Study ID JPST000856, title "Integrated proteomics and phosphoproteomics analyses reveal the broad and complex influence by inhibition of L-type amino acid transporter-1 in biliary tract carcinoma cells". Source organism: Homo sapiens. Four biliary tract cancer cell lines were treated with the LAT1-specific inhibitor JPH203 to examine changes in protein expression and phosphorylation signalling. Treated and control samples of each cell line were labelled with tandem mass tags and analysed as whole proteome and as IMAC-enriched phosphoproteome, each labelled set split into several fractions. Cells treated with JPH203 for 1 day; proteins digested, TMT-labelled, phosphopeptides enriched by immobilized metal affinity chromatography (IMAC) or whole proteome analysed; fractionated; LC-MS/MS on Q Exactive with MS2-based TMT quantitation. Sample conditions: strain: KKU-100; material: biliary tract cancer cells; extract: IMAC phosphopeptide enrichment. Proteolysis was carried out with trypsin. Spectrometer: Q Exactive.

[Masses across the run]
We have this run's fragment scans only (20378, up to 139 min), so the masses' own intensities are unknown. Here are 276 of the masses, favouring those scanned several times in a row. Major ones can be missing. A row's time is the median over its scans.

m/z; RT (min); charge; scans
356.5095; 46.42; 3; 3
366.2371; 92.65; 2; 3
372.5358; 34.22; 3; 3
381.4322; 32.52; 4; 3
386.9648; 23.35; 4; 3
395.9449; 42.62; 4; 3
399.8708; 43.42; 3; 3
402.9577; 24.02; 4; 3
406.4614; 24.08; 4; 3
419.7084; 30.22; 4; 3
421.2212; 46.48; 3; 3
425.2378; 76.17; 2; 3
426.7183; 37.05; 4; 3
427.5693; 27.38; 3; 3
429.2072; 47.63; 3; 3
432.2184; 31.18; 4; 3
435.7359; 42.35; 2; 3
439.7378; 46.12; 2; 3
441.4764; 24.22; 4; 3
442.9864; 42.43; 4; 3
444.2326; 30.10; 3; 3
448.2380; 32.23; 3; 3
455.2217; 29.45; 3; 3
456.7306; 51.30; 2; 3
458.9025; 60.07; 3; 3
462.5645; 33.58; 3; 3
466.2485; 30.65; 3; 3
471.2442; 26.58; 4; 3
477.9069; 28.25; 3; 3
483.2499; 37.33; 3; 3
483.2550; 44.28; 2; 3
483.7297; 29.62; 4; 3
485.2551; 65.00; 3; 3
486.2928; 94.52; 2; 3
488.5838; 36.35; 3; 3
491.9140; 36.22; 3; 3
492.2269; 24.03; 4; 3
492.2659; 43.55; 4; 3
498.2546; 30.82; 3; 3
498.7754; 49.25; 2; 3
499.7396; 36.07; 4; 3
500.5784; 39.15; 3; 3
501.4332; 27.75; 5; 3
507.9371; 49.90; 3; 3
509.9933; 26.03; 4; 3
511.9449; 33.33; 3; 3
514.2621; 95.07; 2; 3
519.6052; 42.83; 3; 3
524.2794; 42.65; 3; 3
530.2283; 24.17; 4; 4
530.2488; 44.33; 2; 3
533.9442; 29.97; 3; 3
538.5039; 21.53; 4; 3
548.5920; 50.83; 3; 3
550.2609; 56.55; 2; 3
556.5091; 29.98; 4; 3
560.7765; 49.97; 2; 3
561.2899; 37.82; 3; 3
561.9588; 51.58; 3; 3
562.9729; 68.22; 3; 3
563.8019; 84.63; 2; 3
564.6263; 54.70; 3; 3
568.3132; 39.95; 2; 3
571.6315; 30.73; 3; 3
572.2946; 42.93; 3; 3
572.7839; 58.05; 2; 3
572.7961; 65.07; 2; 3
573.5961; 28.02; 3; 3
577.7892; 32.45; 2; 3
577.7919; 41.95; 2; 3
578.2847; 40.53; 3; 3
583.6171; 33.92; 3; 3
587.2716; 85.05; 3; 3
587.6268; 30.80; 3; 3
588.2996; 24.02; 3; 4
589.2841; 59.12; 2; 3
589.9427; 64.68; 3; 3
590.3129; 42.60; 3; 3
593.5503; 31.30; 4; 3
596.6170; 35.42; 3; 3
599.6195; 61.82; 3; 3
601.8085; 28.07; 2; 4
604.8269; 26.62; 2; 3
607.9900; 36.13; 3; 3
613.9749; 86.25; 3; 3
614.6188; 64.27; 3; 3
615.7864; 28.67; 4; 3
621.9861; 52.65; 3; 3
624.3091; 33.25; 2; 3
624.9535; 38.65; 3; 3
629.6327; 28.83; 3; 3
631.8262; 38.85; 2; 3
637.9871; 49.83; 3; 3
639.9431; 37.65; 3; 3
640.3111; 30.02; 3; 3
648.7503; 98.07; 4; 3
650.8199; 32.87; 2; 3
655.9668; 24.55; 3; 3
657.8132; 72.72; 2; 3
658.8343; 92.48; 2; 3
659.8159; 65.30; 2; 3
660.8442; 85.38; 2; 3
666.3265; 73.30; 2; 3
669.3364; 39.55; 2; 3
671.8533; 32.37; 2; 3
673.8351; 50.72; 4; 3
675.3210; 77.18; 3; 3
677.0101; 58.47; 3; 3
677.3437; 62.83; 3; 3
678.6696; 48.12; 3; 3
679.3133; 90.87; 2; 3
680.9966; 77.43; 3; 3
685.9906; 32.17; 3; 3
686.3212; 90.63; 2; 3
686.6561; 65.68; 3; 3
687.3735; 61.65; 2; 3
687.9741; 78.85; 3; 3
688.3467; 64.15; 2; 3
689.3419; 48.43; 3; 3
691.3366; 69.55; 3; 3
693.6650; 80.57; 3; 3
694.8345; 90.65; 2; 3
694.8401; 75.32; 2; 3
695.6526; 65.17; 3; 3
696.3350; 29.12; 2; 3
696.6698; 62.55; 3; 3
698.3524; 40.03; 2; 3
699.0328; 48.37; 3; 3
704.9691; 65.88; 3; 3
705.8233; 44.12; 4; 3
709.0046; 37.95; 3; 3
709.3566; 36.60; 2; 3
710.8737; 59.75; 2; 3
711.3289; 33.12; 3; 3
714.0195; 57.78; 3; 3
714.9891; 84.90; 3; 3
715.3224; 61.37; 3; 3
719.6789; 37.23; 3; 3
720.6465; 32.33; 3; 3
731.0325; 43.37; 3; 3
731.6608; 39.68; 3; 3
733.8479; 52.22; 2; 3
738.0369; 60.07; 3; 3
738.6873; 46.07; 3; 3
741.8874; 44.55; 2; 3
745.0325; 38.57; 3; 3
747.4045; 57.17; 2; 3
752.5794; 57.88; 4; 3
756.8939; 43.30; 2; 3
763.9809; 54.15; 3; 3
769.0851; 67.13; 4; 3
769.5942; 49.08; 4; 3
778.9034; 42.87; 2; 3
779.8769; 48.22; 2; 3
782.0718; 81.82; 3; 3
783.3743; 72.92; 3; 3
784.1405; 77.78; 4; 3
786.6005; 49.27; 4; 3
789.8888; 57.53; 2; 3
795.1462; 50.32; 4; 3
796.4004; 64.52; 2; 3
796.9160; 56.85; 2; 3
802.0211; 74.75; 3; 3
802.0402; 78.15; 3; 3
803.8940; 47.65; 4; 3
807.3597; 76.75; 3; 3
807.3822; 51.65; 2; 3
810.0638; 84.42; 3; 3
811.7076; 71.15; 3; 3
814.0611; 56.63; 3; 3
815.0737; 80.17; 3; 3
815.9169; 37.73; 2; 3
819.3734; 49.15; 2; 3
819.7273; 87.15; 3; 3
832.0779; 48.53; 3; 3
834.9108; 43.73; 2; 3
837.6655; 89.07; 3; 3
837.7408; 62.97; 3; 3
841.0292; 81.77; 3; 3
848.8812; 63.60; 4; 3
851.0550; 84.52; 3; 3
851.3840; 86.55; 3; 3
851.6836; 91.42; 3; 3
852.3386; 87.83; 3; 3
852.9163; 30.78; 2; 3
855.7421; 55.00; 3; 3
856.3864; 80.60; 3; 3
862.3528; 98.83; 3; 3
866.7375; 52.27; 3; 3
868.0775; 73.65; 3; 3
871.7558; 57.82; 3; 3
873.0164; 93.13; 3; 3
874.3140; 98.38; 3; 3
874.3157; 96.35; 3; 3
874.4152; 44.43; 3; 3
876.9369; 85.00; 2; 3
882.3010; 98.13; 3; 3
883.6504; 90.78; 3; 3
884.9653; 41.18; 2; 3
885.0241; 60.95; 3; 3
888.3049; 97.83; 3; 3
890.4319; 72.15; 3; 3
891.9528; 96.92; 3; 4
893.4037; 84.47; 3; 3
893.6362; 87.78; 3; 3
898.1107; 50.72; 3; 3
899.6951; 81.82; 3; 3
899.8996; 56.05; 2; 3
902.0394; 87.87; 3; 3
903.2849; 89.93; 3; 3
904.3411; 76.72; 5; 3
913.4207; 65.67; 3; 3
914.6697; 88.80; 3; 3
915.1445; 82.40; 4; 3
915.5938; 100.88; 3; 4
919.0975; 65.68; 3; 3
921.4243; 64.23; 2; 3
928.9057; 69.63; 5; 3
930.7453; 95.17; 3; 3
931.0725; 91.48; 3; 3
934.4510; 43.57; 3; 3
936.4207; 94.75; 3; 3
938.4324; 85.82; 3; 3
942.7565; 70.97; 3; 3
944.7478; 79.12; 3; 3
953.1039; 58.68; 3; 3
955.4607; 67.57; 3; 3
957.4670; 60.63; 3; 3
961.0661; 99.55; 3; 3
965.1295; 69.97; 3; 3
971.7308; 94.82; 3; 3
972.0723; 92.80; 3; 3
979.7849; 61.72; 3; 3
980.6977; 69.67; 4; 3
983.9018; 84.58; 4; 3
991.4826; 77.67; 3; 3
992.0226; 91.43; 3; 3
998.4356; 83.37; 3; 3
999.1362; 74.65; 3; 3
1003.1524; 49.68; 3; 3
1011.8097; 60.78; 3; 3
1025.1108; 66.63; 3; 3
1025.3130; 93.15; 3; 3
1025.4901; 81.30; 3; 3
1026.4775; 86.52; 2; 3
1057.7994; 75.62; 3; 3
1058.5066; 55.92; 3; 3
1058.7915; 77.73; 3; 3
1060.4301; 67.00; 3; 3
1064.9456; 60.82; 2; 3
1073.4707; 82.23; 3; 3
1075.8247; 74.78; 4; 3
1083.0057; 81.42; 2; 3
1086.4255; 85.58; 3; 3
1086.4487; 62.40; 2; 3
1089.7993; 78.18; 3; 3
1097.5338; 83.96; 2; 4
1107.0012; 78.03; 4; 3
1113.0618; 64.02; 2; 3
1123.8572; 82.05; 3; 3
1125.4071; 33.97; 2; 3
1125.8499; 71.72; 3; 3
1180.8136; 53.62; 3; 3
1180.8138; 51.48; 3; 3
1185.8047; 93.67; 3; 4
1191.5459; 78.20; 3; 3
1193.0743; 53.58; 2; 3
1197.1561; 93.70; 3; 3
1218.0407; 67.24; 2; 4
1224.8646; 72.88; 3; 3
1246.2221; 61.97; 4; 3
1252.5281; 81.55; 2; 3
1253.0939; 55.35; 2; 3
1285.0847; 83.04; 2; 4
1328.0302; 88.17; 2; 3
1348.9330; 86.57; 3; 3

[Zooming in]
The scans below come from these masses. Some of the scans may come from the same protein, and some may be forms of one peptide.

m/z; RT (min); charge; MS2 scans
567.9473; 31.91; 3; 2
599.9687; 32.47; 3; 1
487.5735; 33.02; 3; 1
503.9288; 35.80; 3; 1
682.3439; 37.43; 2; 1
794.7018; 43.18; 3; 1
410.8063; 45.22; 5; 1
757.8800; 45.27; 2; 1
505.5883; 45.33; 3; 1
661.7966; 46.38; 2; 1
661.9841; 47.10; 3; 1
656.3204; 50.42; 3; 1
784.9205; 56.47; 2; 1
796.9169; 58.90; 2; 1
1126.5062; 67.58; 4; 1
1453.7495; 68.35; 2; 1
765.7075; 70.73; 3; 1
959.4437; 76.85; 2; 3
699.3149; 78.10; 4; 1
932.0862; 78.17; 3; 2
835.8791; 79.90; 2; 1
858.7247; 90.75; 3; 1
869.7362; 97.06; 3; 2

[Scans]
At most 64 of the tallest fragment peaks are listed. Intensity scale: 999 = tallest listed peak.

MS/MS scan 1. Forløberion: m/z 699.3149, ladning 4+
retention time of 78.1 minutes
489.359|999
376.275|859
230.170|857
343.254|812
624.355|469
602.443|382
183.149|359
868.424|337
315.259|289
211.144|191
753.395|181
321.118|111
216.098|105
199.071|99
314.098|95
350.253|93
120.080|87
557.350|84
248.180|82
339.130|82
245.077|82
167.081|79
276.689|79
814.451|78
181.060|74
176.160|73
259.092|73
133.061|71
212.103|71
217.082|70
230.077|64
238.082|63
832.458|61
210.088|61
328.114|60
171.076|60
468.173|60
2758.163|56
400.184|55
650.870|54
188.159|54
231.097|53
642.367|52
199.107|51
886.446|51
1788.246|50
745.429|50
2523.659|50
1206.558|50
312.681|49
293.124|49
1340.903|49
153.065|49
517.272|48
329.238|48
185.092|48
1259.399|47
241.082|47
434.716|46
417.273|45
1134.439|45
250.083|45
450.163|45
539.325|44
Best candidate: [TMT6plex]-LPS[Phospho]DEDES[Phospho]GTEESDNTPLLK[TMT6plex]
Assignment confidence: 0.40
Other contenders: [TMT6plex]-LPS[Phospho]DEDESGT[Phospho]EESDNTPLLK[TMT6plex], 0.20; [TMT6plex]-LPS[Phospho]DEDESGTEES[Phospho]DNTPLLK[TMT6plex], 0.15; [TMT6plex]-LPS[Phospho]DEDESGTEESDNT[Phospho]PLLK[TMT6plex], 0.15
From: Kinase D-interacting substrate of 220 kDa (KIDINS220, Q9ULH0)
Fragment annotation (top candidate):
183.149	int(PL-CO)
199.071	int(ES-H2O)
199.107	int(TP)
211.144	int(PL)
216.098	int(NT)
217.082	int(ES)
230.077	int(DN)
230.170	tag ion
231.097	int(TE)
241.082	int(EE-H2O)
245.077	int(DE)
259.092	int(EE)
315.259	a1+
343.254	b1+
350.253	y4++
376.275	y1+
489.359	y2+
602.443	y3+
624.355	b4-H3PO4+
753.395	b5-H3PO4+
868.424	b6-H3PO4+

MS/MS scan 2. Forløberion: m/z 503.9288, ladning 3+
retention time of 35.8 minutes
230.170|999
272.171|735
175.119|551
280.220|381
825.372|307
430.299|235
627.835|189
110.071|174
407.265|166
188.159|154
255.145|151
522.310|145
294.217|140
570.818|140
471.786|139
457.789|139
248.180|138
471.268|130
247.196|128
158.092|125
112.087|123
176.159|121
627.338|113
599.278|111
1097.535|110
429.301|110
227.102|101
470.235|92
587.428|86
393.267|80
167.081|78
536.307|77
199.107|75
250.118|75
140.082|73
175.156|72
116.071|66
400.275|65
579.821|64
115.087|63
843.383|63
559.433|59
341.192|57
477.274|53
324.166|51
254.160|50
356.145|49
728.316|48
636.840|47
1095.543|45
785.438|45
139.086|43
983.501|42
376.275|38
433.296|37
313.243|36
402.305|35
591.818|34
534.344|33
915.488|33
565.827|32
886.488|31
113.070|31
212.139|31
Best candidate: [TMT6plex]-K[TMT6plex]PEEES[Phospho]PR
Assignment confidence: 0.99
Other contenders: none in contention
From: Nuclear autoantigenic sperm protein (NASP, P49321)
Fragment annotation:
112.087	imm. R-NH3
158.092	y1-NH3+
175.119	y1+
230.170	tag ion
254.160	y2-H2O+
255.145	y2-NH3+
272.171	y2+
294.217	b1++
341.192	y3-H3PO4+
356.145	int(PEE)
407.265	b3++
470.235	y4-H3PO4+
471.268	prec-H3PO4+++
471.786	b4++
536.307	b5++
559.433	a1+
570.818	b6-H3PO4++
587.428	b1+
599.278	y5-H3PO4+
728.316	y6-H3PO4+
825.372	y7-H3PO4+

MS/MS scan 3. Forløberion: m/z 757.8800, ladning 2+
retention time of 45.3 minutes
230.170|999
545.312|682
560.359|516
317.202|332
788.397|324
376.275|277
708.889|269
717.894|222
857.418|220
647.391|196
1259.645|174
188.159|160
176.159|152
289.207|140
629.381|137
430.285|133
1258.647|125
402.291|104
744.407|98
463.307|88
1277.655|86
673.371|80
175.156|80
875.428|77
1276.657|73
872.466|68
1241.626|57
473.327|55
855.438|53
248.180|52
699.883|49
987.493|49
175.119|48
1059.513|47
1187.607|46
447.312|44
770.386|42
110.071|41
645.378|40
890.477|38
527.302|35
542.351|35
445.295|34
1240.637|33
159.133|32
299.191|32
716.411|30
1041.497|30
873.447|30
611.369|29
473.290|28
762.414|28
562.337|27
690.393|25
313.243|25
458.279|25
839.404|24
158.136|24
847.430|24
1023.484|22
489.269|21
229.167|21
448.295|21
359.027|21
Best candidate: [TMT6plex]-SLDQDS[Phospho]PSK[TMT6plex]
Assignment confidence: 0.99
Other contenders: none in contention
From: Bridge-like lipid transfer protein family member 1 (BLTP1, Q2LD37)
Fragment annotation:
230.170	tag ion
289.207	a1+
317.202	b1+
376.275	y1+
402.291	a2+
430.285	b2+
445.295	y2-H2O+
463.307	y2+
527.302	b3-H2O+
542.351	y3-H2O+
545.312	b3+
560.359	y3+
629.381	y4-H3PO4+
645.378	a4+
673.371	b4+
708.889	prec-H3PO4++
744.407	y5-H3PO4+
770.386	b5-H2O+
788.397	b5+
857.418	b6-H3PO4+
872.466	y6-H3PO4+
987.493	y7-H3PO4+
1041.497	b8-H3PO4+

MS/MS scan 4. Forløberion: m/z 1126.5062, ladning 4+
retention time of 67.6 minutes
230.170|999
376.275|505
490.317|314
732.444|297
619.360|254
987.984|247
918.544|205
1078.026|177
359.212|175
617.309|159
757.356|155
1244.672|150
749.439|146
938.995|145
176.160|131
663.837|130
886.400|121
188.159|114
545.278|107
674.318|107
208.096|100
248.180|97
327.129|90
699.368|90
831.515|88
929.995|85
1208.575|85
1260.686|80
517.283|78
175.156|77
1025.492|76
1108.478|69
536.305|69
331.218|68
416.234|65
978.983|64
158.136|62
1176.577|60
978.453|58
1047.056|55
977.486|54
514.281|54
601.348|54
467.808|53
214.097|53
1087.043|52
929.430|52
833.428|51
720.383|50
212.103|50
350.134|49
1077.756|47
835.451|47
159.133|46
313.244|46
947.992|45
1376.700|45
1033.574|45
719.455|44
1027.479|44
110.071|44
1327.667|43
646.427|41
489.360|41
Best candidate: [TMT6plex]-EGEET[Phospho]EGS[Phospho]EEDDK[TMT6plex]ENDK[TMT6plex]TEEMPNDSVLENK[TMT6plex]
Assignment confidence: 0.50
Other contenders: [TMT6plex]-EGEET[Phospho]EGSEEDDK[TMT6plex]ENDK[TMT6plex]T[Phospho]EEMPNDSVLENK[TMT6plex], 0.25; [TMT6plex]-EGEETEGS[Phospho]EEDDK[TMT6plex]ENDK[TMT6plex]T[Phospho]EEMPNDSVLENK[TMT6plex], 0.15
From: Nuclear autoantigenic sperm protein (NASP, P49321)
Fragment annotation (top candidate):
230.170	tag ion
327.129	int(PND)
331.218	a1+
359.212	b1+
376.275	y1+
416.234	b2+
490.317	y2+
545.278	b3+
601.348	y3-H2O+
619.360	y3+
674.318	b4+
732.444	y4+
757.356	b5-H3PO4+
831.515	y5+
886.400	b6-H3PO4+
918.544	y6+
1033.574	y7+
1244.672	y9+

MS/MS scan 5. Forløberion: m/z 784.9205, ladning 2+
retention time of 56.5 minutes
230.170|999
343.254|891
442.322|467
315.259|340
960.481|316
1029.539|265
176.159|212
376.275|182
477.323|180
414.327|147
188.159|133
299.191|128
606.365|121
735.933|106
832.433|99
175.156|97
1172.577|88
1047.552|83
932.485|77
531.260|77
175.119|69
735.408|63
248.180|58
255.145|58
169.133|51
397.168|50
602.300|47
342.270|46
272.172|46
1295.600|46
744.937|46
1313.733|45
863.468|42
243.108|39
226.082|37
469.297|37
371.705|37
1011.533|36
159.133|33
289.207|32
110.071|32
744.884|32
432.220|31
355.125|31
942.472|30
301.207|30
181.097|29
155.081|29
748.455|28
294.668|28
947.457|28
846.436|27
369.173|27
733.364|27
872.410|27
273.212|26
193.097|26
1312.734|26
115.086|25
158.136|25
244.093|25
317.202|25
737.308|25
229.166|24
Best candidate: [TMT6plex]-LVPS[Phospho]QEETK[TMT6plex]
Assignment confidence: 0.99
Other contenders: none in contention
From: Nuclear autoantigenic sperm protein (NASP, P49321)
Fragment annotation:
230.170	tag ion
315.259	a1+
343.254	b1+
376.275	y1+
414.327	a2+
442.322	b2+
477.323	y2+
606.365	y3+
735.408	y4+
735.933	prec-H3PO4++
846.436	y5-NH3+
863.468	y5+
932.485	y6-H3PO4+
1029.539	y7-H3PO4+

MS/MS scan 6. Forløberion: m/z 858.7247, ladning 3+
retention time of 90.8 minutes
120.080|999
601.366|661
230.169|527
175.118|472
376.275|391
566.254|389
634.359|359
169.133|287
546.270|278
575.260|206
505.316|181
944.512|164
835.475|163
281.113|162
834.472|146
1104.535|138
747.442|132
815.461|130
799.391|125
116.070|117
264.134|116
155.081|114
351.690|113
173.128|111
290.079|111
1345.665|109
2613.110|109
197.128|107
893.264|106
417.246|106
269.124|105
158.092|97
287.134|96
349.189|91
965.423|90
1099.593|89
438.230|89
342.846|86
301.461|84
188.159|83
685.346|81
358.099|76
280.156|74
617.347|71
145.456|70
Best candidate: [TMT6plex]-SNDRNS[Phospho]MDIQC[Carbamidomethyl]EVDALLER
Assignment confidence: 0.99
Other contenders: none in contention
From: Kinesin-like protein KIF23 (KIF23, Q02241)
Fragment annotation:
158.092	y1-NH3+
175.118	y1+
230.169	tag ion
287.134	y2-NH3+
351.690	b4++
417.246	y3+
546.270	b3+
566.254	b8-H3PO4++
601.366	y5+
685.346	b4-NH3+
799.391	b5-NH3+
815.461	y7+
944.512	y8+
1104.535	y9+
1345.665	y11+

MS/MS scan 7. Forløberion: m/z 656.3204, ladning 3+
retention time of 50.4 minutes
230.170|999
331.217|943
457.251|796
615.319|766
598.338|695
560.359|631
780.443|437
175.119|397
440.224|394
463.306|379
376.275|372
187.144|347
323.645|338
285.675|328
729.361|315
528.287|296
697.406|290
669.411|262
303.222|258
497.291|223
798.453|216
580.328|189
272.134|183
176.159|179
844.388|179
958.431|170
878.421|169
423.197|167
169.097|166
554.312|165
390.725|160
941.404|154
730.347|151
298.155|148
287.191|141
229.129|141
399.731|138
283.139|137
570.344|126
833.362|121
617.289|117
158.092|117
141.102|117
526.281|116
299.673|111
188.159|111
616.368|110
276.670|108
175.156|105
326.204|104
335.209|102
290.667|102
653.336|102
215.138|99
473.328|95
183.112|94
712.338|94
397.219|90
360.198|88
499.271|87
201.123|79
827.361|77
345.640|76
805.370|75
Best candidate: [TMT6plex]-TPS[Phospho]TVTLNNN[Deamidated]SAPANR
Assignment confidence: 0.50
Other contenders: [TMT6plex]-TPS[Phospho]TVTLNN[Deamidated]NSAPANR, 0.40
From: Kinase D-interacting substrate of 220 kDa (KIDINS220, Q9ULH0)
Fragment annotation (top candidate):
141.102	int(AP-CO)
158.092	y1-NH3+
169.097	int(AP)
175.119	y1+
183.112	int(TV-H2O)
187.144	int(TL-CO)
201.123	int(TV)
215.138	int(TL)
229.129	y4++
230.170	tag ion
272.134	y2-NH3+
283.139	int(PAN)
303.222	a1+
331.217	b1+
360.198	y3+
440.224	y4-NH3+
457.251	y4+
497.291	b3-H3PO4+
528.287	y5+
598.338	b4-H3PO4+
615.319	y6+
697.406	b5-H3PO4+
712.338	y7-H2O+
730.347	y7+
798.453	b6-H3PO4+
827.361	y8-NH3+
844.388	y8+
878.421	b6-H2O+
941.404	y9-NH3+
958.431	y9+

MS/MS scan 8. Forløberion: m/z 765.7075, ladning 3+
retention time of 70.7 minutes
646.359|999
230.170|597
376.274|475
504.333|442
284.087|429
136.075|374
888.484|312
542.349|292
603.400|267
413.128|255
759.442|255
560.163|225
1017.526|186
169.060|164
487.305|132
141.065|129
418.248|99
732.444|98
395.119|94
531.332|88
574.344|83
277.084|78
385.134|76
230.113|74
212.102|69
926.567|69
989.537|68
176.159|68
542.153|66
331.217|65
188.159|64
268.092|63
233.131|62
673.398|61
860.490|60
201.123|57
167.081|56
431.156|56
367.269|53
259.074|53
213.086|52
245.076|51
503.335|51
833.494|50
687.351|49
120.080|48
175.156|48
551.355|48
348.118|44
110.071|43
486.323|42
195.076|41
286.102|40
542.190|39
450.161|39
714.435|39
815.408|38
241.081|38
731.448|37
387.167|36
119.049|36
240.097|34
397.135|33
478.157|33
Best candidate: [TMT6plex]-TSLDIEEYS[Phospho]DTEVQK[TMT6plex]
Assignment confidence: 0.55
Other contenders: [TMT6plex]-TSLDIEEY[Phospho]SDTEVQK[TMT6plex], 0.40
From: Thiopurine S-methyltransferase (TPMT, P51580)
Fragment annotation (top candidate):
136.075	imm. Y
201.123	int(SL)
230.170	tag ion
331.217	b1+
376.274	y1+
418.248	b2+
486.323	y2-H2O+
487.305	y2-NH3+
503.335	a3+
504.333	y2+
531.332	b3+
603.400	y3+
646.359	b4+
714.435	y4-H2O+
731.448	a5+
732.444	y4+
759.442	b5+
833.494	y5+
860.490	a6+
888.484	b6+
989.537	a7+
1017.526	b7+

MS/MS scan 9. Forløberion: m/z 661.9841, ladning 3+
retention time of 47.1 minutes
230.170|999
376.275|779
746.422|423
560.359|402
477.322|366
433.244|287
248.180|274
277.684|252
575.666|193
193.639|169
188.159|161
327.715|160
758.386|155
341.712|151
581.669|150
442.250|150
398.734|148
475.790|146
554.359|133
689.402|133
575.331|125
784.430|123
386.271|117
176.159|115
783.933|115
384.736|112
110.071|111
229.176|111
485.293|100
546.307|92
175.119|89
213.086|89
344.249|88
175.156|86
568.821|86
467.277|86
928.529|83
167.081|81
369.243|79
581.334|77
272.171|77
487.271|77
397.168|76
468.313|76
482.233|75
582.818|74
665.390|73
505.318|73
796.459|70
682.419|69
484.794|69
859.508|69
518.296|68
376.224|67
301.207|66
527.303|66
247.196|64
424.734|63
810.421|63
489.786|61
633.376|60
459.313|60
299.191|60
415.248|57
Best candidate: [TMT6plex]-RVS[Phospho]QNS[Phospho]LGEM[Oxidation]TK[TMT6plex]
Assignment confidence: 0.95
Other contenders: none in contention
From: Kinase D-interacting substrate of 220 kDa (KIDINS220, Q9ULH0)
Fragment annotation:
193.639	b1++
230.170	tag ion
277.684	b3-H3PO4++
341.712	b4-H3PO4++
376.275	y1+
386.271	b1+
398.734	b5-H3PO4++
459.313	y2-H2O+
468.313	b2-NH3+
477.322	y2+
482.233	b6-H3PO4++
554.359	b3-H3PO4+
560.359	y3-CH4SO+
682.419	b4-H3PO4+
689.402	y4-CH4SO+
746.422	y5-CH4SO+
796.459	b5-H3PO4+
810.421	y5+
859.508	y6-CH4SO+

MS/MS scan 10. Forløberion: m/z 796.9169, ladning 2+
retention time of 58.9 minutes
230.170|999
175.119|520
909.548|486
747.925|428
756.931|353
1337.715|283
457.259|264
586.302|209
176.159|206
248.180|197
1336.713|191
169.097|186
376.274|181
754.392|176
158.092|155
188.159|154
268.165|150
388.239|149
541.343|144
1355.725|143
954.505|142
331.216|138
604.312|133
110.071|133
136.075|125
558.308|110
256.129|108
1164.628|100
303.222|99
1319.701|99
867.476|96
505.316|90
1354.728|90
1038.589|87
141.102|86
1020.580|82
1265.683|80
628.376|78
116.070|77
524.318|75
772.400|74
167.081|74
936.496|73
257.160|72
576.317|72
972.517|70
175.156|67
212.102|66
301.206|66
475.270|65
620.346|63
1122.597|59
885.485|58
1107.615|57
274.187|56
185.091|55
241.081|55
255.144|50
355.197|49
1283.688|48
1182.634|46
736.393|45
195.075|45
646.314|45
Best candidate: [TMT6plex]-TGS[Phospho]EPALSPAVVR
Assignment confidence: 0.90
Other contenders: [TMT6plex]-TGSEPALS[Phospho]PAVVR, 0.10
From: Breast cancer anti-estrogen resistance protein 3 (BCAR3, O75815)
Fragment annotation (top candidate):
141.102	int(PA-CO)
158.092	y1-NH3+
167.081	int(SP-H2O)
169.097	int(PA)
175.119	y1+
185.091	int(SP)
230.170	tag ion
256.129	int(SPA)
257.160	y2-NH3+
268.165	int(PAV)
274.187	y2+
303.222	a1+
331.216	b1+
355.197	int(SPAV)
388.239	b2+
457.259	b3-H3PO4+
524.318	y5-NH3+
541.343	y5+
586.302	b4-H3PO4+
628.376	y6+
747.925	prec-H3PO4++
754.392	b6-H3PO4+
867.476	b7-H3PO4+
909.548	y9+
954.505	b8-H3PO4+
1020.580	y10-H2O+
1038.589	y10+
1107.615	y11-H3PO4+
1122.597	b10-H3PO4+
1164.628	y12-H3PO4+

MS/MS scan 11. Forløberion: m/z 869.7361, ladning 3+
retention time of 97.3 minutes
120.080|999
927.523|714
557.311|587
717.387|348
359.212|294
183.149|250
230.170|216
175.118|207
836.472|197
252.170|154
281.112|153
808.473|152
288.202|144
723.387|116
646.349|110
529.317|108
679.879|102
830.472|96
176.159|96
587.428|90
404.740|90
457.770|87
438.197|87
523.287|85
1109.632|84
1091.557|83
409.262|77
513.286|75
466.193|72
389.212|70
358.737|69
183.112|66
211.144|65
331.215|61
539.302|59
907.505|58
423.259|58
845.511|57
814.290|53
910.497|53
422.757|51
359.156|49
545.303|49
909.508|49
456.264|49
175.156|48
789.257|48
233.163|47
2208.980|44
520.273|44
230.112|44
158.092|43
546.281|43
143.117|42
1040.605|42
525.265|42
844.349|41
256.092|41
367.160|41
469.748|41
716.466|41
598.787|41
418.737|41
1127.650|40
Best candidate: [TMT6plex]-EPTPS[Phospho]IAS[Phospho]DIS[Phospho]LPIATQELR
Assignment confidence: 0.85
Other contenders: none in contention
From: Extended synaptotagmin-2 (ESYT2, A0FGR8)
Fragment annotation:
158.092	y1-NH3+
175.118	y1+
183.149	int(LP-CO)
211.144	int(LP)
230.112	int(TQ)
230.170	tag ion
288.202	y2+
331.215	a1+
359.156	int(TQE)
359.212	b1+
456.264	b2+
529.317	a3+
539.302	b3-H2O+
545.303	y4+
557.311	b3+
646.349	y5+
717.387	y6+
723.387	b5-H3PO4+
830.472	y7+
836.472	b6-H3PO4+
907.505	b7-H3PO4+
909.508	y8-H2O+
910.497	y8-NH3+
927.523	y8+
1040.605	y9+
1109.632	y10-H3PO4+

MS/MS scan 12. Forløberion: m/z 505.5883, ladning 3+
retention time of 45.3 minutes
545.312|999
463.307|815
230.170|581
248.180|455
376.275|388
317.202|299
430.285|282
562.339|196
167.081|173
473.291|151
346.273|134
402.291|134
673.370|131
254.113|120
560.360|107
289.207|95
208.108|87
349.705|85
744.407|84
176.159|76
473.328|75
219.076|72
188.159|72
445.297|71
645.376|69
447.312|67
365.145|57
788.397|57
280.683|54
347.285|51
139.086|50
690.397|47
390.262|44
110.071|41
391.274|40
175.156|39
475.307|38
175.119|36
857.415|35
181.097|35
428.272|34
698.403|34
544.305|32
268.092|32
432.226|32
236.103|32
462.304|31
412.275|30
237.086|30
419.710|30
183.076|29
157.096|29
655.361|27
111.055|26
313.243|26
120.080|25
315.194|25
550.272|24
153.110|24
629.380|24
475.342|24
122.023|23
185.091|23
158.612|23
Same neutral mass as scan 3, in a different charge state and at about the same time. Recurring here: that scan's b1+, b2+, b3+, b4+, b5+, y1+, y2+ and y3+.
Best candidate: [TMT6plex]-SLDQDS[Phospho]PSK[TMT6plex]
Assignment confidence: 0.99
Other contenders: none in contention
From: Bridge-like lipid transfer protein family member 1 (BLTP1, Q2LD37)
Fragment annotation:
157.096	int(PS-CO)
167.081	int(PS-H2O)
185.091	int(PS)
230.170	tag ion
280.683	y3++
289.207	a1+
315.194	y4-H3PO4++
317.202	b1+
376.275	y1+
402.291	a2+
412.275	b2-H2O+
430.285	b2+
445.297	y2-H2O+
463.307	y2+
545.312	b3+
560.360	y3+
629.380	y4-H3PO4+
645.376	a4+
655.361	b4-H2O+
673.370	b4+
744.407	y5-H3PO4+
788.397	b5+
857.415	b6-H3PO4+

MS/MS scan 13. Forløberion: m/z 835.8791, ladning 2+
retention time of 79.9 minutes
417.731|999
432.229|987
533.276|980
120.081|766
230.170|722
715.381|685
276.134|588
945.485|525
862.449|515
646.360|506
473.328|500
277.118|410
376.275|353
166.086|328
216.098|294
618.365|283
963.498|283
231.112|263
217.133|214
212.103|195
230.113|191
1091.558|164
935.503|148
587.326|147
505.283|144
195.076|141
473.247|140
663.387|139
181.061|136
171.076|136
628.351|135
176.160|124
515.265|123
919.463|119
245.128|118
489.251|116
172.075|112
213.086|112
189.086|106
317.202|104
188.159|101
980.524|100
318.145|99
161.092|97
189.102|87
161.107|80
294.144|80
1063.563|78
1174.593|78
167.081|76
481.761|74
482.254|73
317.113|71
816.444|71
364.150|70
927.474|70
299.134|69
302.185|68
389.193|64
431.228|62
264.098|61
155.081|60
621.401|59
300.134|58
Best candidate: [TMT6plex]-SDTIS[Phospho]FTQTSQF
Assignment confidence: 0.90
Other contenders: [TMT6plex]-SDTISFT[Phospho]QTSQF, 0.05
From: Excitatory amino acid transporter 3 (SLC1A1, P43005)
Fragment annotation (top candidate):
120.081	imm. F
161.092	int(TS-CO)
166.086	y1+
171.076	int(TS-H2O)
189.086	int(TS)
212.103	int(TQ-H2O)
216.098	int(SQ)
230.113	int(TQ)
230.170	tag ion
276.134	y2-H2O+
277.118	y2-NH3+
294.144	y2+
317.202	b1+
364.150	y3-NH3+
432.229	b2+
505.283	a3+
515.265	b3-H2O+
533.276	b3+
618.365	a4+
628.351	b4-H2O+
646.360	b4+
715.381	b5-H3PO4+
862.449	b6-H3PO4+
963.498	b7-H3PO4+
1091.558	b8-H3PO4+

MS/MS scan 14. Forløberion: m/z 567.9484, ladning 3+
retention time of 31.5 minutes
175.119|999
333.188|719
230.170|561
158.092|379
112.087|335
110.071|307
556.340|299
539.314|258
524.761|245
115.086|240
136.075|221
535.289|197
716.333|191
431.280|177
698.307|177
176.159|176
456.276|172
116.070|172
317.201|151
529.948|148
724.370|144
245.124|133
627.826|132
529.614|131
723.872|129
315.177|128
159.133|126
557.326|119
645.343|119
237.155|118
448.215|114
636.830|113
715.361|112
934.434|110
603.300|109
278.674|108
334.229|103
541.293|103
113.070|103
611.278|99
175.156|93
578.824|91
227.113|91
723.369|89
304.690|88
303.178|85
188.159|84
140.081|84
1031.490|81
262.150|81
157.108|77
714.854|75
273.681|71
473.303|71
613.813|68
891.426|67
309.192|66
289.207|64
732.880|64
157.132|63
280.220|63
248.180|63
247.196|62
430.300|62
Best candidate: [TMT6plex]-SRTPPRS[Phospho]YN[Deamidated]ASR
Assignment confidence: 0.65
Other contenders: none in contention
From: Splicing regulatory glutamine/lysine-rich protein 1 (SREK1, Q8WXA9), if the peptide is right
Fragment annotation:
112.087	imm. R-NH3
136.075	imm. Y
157.108	y1-H2O+
158.092	y1-NH3+
175.119	y1+
230.170	tag ion
237.155	b2++
245.124	y2-NH3+
262.150	y2+
278.674	b3-H2O++
289.207	a1+
315.177	y3-H2O+
317.201	b1+
333.188	y3+
448.215	y4+
456.276	b2-NH3+
473.303	b2+
535.289	prec-H3PO4+++
556.340	b3-H2O+
557.326	b3-NH3+
578.824	b8-H3PO4++
611.278	y5+

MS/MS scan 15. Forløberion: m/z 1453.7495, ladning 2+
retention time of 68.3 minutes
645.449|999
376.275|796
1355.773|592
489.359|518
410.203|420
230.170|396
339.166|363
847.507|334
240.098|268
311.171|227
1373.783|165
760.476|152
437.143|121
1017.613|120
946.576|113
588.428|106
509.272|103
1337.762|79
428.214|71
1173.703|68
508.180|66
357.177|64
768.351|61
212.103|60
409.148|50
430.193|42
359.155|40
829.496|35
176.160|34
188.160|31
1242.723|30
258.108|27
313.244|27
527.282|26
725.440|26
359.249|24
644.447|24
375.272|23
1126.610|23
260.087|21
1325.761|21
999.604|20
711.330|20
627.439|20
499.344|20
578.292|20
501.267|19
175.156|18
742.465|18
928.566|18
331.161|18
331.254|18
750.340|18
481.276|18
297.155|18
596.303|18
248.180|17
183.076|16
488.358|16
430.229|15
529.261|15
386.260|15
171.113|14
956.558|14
Best candidate: unassigned

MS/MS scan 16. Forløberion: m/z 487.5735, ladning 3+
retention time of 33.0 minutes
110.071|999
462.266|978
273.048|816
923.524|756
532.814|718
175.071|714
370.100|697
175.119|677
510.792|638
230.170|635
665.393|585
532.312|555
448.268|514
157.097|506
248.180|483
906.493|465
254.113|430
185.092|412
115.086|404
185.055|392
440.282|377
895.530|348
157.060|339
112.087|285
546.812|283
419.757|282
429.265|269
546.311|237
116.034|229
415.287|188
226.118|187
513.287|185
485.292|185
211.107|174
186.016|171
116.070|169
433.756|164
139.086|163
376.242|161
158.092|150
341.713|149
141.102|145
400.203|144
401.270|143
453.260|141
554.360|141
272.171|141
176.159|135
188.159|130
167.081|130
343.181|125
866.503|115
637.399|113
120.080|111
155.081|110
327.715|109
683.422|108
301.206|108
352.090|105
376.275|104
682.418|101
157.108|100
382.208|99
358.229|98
Best candidate: [TMT6plex]-ARPQPSGPAPS[Phospho]S
Assignment confidence: 0.60
Other contenders: [TMT6plex]-ARPQPSGPAPSS[Phospho], 0.35
From: Non-structural maintenance of chromosomes element 3 homolog (NSMCE3, Q96MG7)
Fragment annotation (top candidate):
112.087	imm. R-NH3
175.071	y2-H3PO4+
226.118	int(GPA)
230.170	tag ion
273.048	y2+
301.206	b1+
341.713	b4++
352.090	y3-H2O+
370.100	y3+
433.756	b6++
440.282	b2-NH3+
453.260	b7-H2O++
462.266	b7++
510.792	b8++
546.311	b9++
546.812	b9++ M+1
554.360	b3+
665.393	b4-NH3+
682.418	b4+
866.503	b6+
895.530	a7+
906.493	b7-NH3+
923.524	b7+

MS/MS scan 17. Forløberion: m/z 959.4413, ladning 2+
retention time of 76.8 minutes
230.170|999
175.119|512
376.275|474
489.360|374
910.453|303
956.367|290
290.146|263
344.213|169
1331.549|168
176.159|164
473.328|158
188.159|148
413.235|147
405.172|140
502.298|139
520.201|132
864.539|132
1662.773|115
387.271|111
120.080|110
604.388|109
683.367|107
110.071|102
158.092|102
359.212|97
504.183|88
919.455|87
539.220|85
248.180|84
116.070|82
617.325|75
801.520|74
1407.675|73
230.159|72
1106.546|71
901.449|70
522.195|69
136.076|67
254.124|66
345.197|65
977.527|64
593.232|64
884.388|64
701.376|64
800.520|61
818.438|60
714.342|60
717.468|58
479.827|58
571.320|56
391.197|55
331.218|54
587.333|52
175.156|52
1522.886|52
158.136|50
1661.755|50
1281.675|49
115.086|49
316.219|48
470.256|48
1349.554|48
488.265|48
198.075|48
Best candidate: [TMT6plex]-NSGVNY[Phospho]LILDDDDR
Assignment confidence: 0.98
Other contenders: none in contention
From: Breast cancer anti-estrogen resistance protein 3 (BCAR3, O75815)
Fragment annotation:
136.076	imm. Y
158.092	y1-NH3+
175.119	y1+
230.170	tag ion
290.146	y2+
316.219	a1+
344.213	b1+
405.172	y3+
413.235	b2-H2O+
470.256	b3-H2O+
488.265	b3+
520.201	y4+
587.333	b4+
683.367	b5-H2O+
701.376	b5+
910.453	prec-H3PO4++
1331.549	y10+

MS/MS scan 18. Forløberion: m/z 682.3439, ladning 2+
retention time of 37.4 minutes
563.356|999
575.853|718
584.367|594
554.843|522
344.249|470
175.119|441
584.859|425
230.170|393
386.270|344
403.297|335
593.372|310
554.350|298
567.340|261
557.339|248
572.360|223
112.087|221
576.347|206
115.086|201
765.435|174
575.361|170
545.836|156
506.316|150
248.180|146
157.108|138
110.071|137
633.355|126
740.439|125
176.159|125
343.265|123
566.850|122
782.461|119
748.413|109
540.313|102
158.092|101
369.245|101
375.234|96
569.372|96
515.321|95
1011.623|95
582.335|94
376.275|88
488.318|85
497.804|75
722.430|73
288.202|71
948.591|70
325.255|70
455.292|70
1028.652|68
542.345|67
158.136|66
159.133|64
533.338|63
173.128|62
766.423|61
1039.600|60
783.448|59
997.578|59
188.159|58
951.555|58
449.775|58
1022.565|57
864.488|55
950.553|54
Best candidate: [TMT6plex]-RS[Phospho]RS[Phospho]ISLR
Assignment confidence: 0.90
Other contenders: none in contention
From: Serine/arginine-rich splicing factor 7 (SRSF7, Q16629)
Fragment annotation:
112.087	imm. R-NH3
157.108	y1-H2O+
158.092	y1-NH3+
175.119	y1+
230.170	tag ion
288.202	y2+
375.234	y3+
386.270	b1+
455.292	b2-H3PO4+
488.318	y4+
557.339	y5-H3PO4+
633.355	prec-H3PO4++

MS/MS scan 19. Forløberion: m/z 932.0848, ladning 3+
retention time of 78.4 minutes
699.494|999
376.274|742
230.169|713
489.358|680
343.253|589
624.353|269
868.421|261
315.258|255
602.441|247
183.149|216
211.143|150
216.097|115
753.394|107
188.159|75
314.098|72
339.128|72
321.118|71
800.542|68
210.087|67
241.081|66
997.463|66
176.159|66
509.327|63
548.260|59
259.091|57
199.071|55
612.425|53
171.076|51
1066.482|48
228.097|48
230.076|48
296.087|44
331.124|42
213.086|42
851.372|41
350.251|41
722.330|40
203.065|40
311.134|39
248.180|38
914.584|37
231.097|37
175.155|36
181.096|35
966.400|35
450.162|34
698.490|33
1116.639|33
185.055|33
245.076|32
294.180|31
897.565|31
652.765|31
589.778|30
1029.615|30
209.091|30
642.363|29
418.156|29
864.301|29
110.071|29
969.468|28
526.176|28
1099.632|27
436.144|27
Best candidate: [TMT6plex]-LPS[Phospho]DEDES[Phospho]GTEESDNTPLLK[TMT6plex]
Assignment confidence: 0.55
Other contenders: [TMT6plex]-LPS[Phospho]DEDESGT[Phospho]EESDNTPLLK[TMT6plex], 0.40
From: Kinase D-interacting substrate of 220 kDa (KIDINS220, Q9ULH0)
Fragment annotation (top candidate):
183.149	int(PL-CO)
185.055	int(SD-H2O)
203.065	int(SD)
211.143	int(PL)
213.086	int(TE-H2O)
216.097	int(NT)
230.076	int(DN)
230.169	tag ion
231.097	int(TE)
241.081	int(EE-H2O)
245.076	int(DE)
259.091	int(EE)
315.258	a1+
331.124	int(DNT)
343.253	b1+
350.251	y4++
376.274	y1+
418.156	int(SDNT)
489.358	y2+
509.327	b3-H3PO4+
602.441	y3+
624.353	b4-H3PO4+
699.494	y4+
722.330	b4+
753.394	b5-H3PO4+
800.542	y5+
851.372	b5+
868.421	b6-H3PO4+
897.565	y6-NH3+
914.584	y6+
966.400	b6+
997.463	b7-H3PO4+
1029.615	y7+
1116.639	y8+

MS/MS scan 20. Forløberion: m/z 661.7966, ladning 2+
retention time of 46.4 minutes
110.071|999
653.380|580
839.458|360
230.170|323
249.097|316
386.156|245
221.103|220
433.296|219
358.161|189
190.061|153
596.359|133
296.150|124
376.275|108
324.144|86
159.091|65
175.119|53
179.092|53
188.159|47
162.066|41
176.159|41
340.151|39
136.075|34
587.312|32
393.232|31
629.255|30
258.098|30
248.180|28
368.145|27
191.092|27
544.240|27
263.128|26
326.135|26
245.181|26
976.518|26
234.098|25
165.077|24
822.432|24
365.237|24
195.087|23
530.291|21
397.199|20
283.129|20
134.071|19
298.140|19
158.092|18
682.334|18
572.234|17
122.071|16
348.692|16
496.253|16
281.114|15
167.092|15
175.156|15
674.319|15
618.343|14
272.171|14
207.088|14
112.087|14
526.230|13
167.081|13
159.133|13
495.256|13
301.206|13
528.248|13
Best candidate: [Acetyl]-S[Phospho]HHWGYGK[TMT6plex]
Assignment confidence: 0.99
Other contenders: none in contention
From: Carbonic anhydrase 2 (CA2, P00918)
Fragment annotation:
110.071	imm. H
136.075	imm. Y
159.091	imm. W
230.170	tag ion
249.097	b2-H3PO4+
296.150	int(HW-CO)
324.144	int(HW)
376.275	y1+
386.156	b3-H3PO4+
433.296	y2+
572.234	b4-H3PO4+
596.359	y3+
629.255	b5-H3PO4+
653.380	y4+
822.432	y5-NH3+
839.458	y5+
976.518	y6+

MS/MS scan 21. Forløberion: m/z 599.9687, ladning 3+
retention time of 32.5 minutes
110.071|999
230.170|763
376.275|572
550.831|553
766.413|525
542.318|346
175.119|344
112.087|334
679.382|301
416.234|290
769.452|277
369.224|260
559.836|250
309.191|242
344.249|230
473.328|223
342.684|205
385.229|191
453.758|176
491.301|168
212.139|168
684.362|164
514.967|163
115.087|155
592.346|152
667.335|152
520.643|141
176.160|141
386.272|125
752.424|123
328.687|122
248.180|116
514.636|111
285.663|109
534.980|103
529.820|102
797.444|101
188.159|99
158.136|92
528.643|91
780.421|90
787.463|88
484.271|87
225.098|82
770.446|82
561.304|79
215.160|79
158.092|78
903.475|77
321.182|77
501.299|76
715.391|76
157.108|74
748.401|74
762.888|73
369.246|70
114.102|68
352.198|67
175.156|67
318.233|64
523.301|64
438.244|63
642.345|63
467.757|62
Best candidate: [TMT6plex]-RDS[Phospho]NLHSSTDK[TMT6plex]
Assignment confidence: 0.99
Other contenders: none in contention
From: MAP7 domain-containing protein 3 (MAP7D3, Q8IWC1)
Fragment annotation:
110.071	imm. H
112.087	imm. R-NH3
230.170	tag ion
285.663	b3-H3PO4++
342.684	b4-H3PO4++
376.275	y1+
386.272	b1+
467.757	b6-H3PO4++
484.271	b2-NH3+
491.301	y2+
501.299	b2+
592.346	y3+
679.382	y4+
684.362	b4-H3PO4+
748.401	y5-H2O+
766.413	y5+
797.444	b5-H3PO4+
903.475	y6+

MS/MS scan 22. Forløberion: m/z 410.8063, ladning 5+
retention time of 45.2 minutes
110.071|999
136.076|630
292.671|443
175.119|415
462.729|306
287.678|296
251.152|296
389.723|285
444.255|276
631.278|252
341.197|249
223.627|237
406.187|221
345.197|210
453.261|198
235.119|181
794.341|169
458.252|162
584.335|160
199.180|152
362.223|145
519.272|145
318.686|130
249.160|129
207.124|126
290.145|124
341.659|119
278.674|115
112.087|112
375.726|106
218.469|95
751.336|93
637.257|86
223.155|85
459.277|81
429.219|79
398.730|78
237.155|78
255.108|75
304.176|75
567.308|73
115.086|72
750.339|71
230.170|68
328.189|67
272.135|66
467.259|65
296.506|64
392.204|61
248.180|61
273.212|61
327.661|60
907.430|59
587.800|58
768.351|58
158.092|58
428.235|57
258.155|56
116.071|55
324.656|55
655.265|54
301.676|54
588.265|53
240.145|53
Best candidate: [TMT6plex]-DRT[Phospho]PPHLLYSDRDR
Assignment confidence: 0.99
Other contenders: none in contention
From: Putative RNA-binding protein 15B (RBM15B, Q8NDT2)
Fragment annotation:
110.071	imm. H
112.087	imm. R-NH3
136.076	imm. Y
158.092	y1-NH3+
175.119	y1+
207.124	int(PH-CO)
223.627	y3++
230.170	tag ion
235.119	int(PH)
251.152	b2++
272.135	y2-H2O+
290.145	y2+
292.671	b3-H3PO4++
324.656	y5++
341.197	b4-H3PO4++
341.659	b3++
345.197	b1+
389.723	b5-H3PO4++
392.204	y9+++
406.187	y6++
428.235	y3-H2O+
429.219	y3-NH3+
458.252	b6-H3PO4++
462.729	y7++
519.272	y8++
584.335	b3-H3PO4+
587.800	y9++
631.278	y5-NH3+
794.341	y6-NH3+
907.430	y7-NH3+

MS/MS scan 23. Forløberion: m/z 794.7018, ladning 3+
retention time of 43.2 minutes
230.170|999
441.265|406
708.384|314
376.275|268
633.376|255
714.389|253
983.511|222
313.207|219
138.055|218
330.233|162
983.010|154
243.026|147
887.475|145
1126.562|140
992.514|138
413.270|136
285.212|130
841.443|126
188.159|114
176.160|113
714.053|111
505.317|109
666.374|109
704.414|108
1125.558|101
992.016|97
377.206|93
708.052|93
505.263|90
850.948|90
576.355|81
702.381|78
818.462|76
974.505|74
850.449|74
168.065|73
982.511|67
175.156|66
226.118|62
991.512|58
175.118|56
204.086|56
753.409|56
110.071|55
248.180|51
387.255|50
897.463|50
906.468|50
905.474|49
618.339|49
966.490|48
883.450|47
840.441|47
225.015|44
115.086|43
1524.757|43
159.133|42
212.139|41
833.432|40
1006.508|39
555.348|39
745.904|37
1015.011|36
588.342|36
Best candidate: [TMT6plex]-M[Oxidation]QPQS[Phospho]S[Phospho]GSLRSNAGAEK[TMT6plex]
Assignment confidence: 0.25
Other contenders: [TMT6plex]-M[Oxidation]QPQS[Phospho]SGSLRS[Phospho]NAGAEK[TMT6plex], 0.20; [TMT6plex]-M[Oxidation]QPQS[Phospho]SGS[Phospho]LRSNAGAEK[TMT6plex], 0.20; [TMT6plex]-M[Oxidation]QPQSS[Phospho]GSLRS[Phospho]NAGAEK[TMT6plex], 0.15
From: Bridge-like lipid transfer protein family member 1 (BLTP1, Q2LD37), if the peptide is right
Fragment annotation (top candidate):
230.170	tag ion
376.275	y1+
377.206	b1+
441.265	b2-CH4SO+
505.263	b2+
505.317	y2+
576.355	y3+
633.376	y4+
666.374	b4-CH4SO+
704.414	y5+
818.462	y6+
887.475	y7-H2O+

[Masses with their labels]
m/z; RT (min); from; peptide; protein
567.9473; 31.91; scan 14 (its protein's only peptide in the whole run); [TMT6plex]-SRTPPRS[Phospho]YN[Deamidated]ASR (uncertain); SREK1, if the peptide is right (rests on one peptide)
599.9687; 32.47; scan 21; [TMT6plex]-RDS[Phospho]NLHSSTDK[TMT6plex]; MAP7D3
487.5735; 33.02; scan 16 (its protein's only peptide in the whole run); [TMT6plex]-ARPQPSGPAPS[Phospho]S (site uncertain); NSMCE3 (rests on one peptide)
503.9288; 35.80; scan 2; [TMT6plex]-K[TMT6plex]PEEES[Phospho]PR; NASP
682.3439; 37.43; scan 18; [TMT6plex]-RS[Phospho]RS[Phospho]ISLR; SRSF7
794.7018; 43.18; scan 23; [TMT6plex]-M[Oxidation]QPQS[Phospho]S[Phospho]GSLRSNAGAEK[TMT6plex] (only a guess); BLTP1, if the peptide is right
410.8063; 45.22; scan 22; [TMT6plex]-DRT[Phospho]PPHLLYSDRDR; RBM15B
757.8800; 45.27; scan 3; [TMT6plex]-SLDQDS[Phospho]PSK[TMT6plex]; BLTP1
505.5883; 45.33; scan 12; [TMT6plex]-SLDQDS[Phospho]PSK[TMT6plex]; BLTP1
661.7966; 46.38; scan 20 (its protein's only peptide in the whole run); [Acetyl]-S[Phospho]HHWGYGK[TMT6plex]; CA2 (rests on one peptide)
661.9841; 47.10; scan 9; [TMT6plex]-RVS[Phospho]QNS[Phospho]LGEM[Oxidation]TK[TMT6plex]; KIDINS220
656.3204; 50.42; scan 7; [TMT6plex]-TPS[Phospho]TVTLNNN[Deamidated]SAPANR (uncertain); KIDINS220
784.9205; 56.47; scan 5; [TMT6plex]-LVPS[Phospho]QEETK[TMT6plex]; NASP
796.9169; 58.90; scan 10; [TMT6plex]-TGS[Phospho]EPALSPAVVR (site uncertain); BCAR3
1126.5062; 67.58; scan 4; [TMT6plex]-EGEET[Phospho]EGS[Phospho]EEDDK[TMT6plex]ENDK[TMT6plex]TEEMPNDSVLENK[TMT6plex] (site uncertain); NASP
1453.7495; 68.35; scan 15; unlabelled; -
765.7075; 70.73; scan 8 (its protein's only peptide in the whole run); [TMT6plex]-TSLDIEEYS[Phospho]DTEVQK[TMT6plex] (site uncertain); TPMT (rests on one peptide)
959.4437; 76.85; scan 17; [TMT6plex]-NSGVNY[Phospho]LILDDDDR; BCAR3
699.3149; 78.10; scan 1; [TMT6plex]-LPS[Phospho]DEDES[Phospho]GTEESDNTPLLK[TMT6plex] (site uncertain); KIDINS220
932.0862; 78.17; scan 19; [TMT6plex]-LPS[Phospho]DEDES[Phospho]GTEESDNTPLLK[TMT6plex] (site uncertain); KIDINS220
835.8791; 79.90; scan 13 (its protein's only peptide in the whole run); [TMT6plex]-SDTIS[Phospho]FTQTSQF (site uncertain); SLC1A1 (rests on one peptide)
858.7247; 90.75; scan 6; [TMT6plex]-SNDRNS[Phospho]MDIQC[Carbamidomethyl]EVDALLER; KIF23
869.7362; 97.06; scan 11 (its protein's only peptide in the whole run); [TMT6plex]-EPTPS[Phospho]IAS[Phospho]DIS[Phospho]LPIATQELR; ESYT2 (rests on one peptide)

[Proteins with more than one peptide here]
- Scans 1, 7, 9 and 19: 3 peptides of Kinase D-interacting substrate of 220 kDa (KIDINS220, Q9ULH0). These scans cover residues 880-891, 1519-1538 and 1679-1694 of its 1771 residues.
- Scans 2, 4 and 5: 3 peptides of Nuclear autoantigenic sperm protein (NASP, P49321). These scans cover residues 418-426, 473-502 and 721-728 of its 788 residues.
- Scans 10 and 17: 2 peptides of Breast cancer anti-estrogen resistance protein 3 (BCAR3, O75815). These scans cover residues 368-380 and 470-483 of its 825 residues.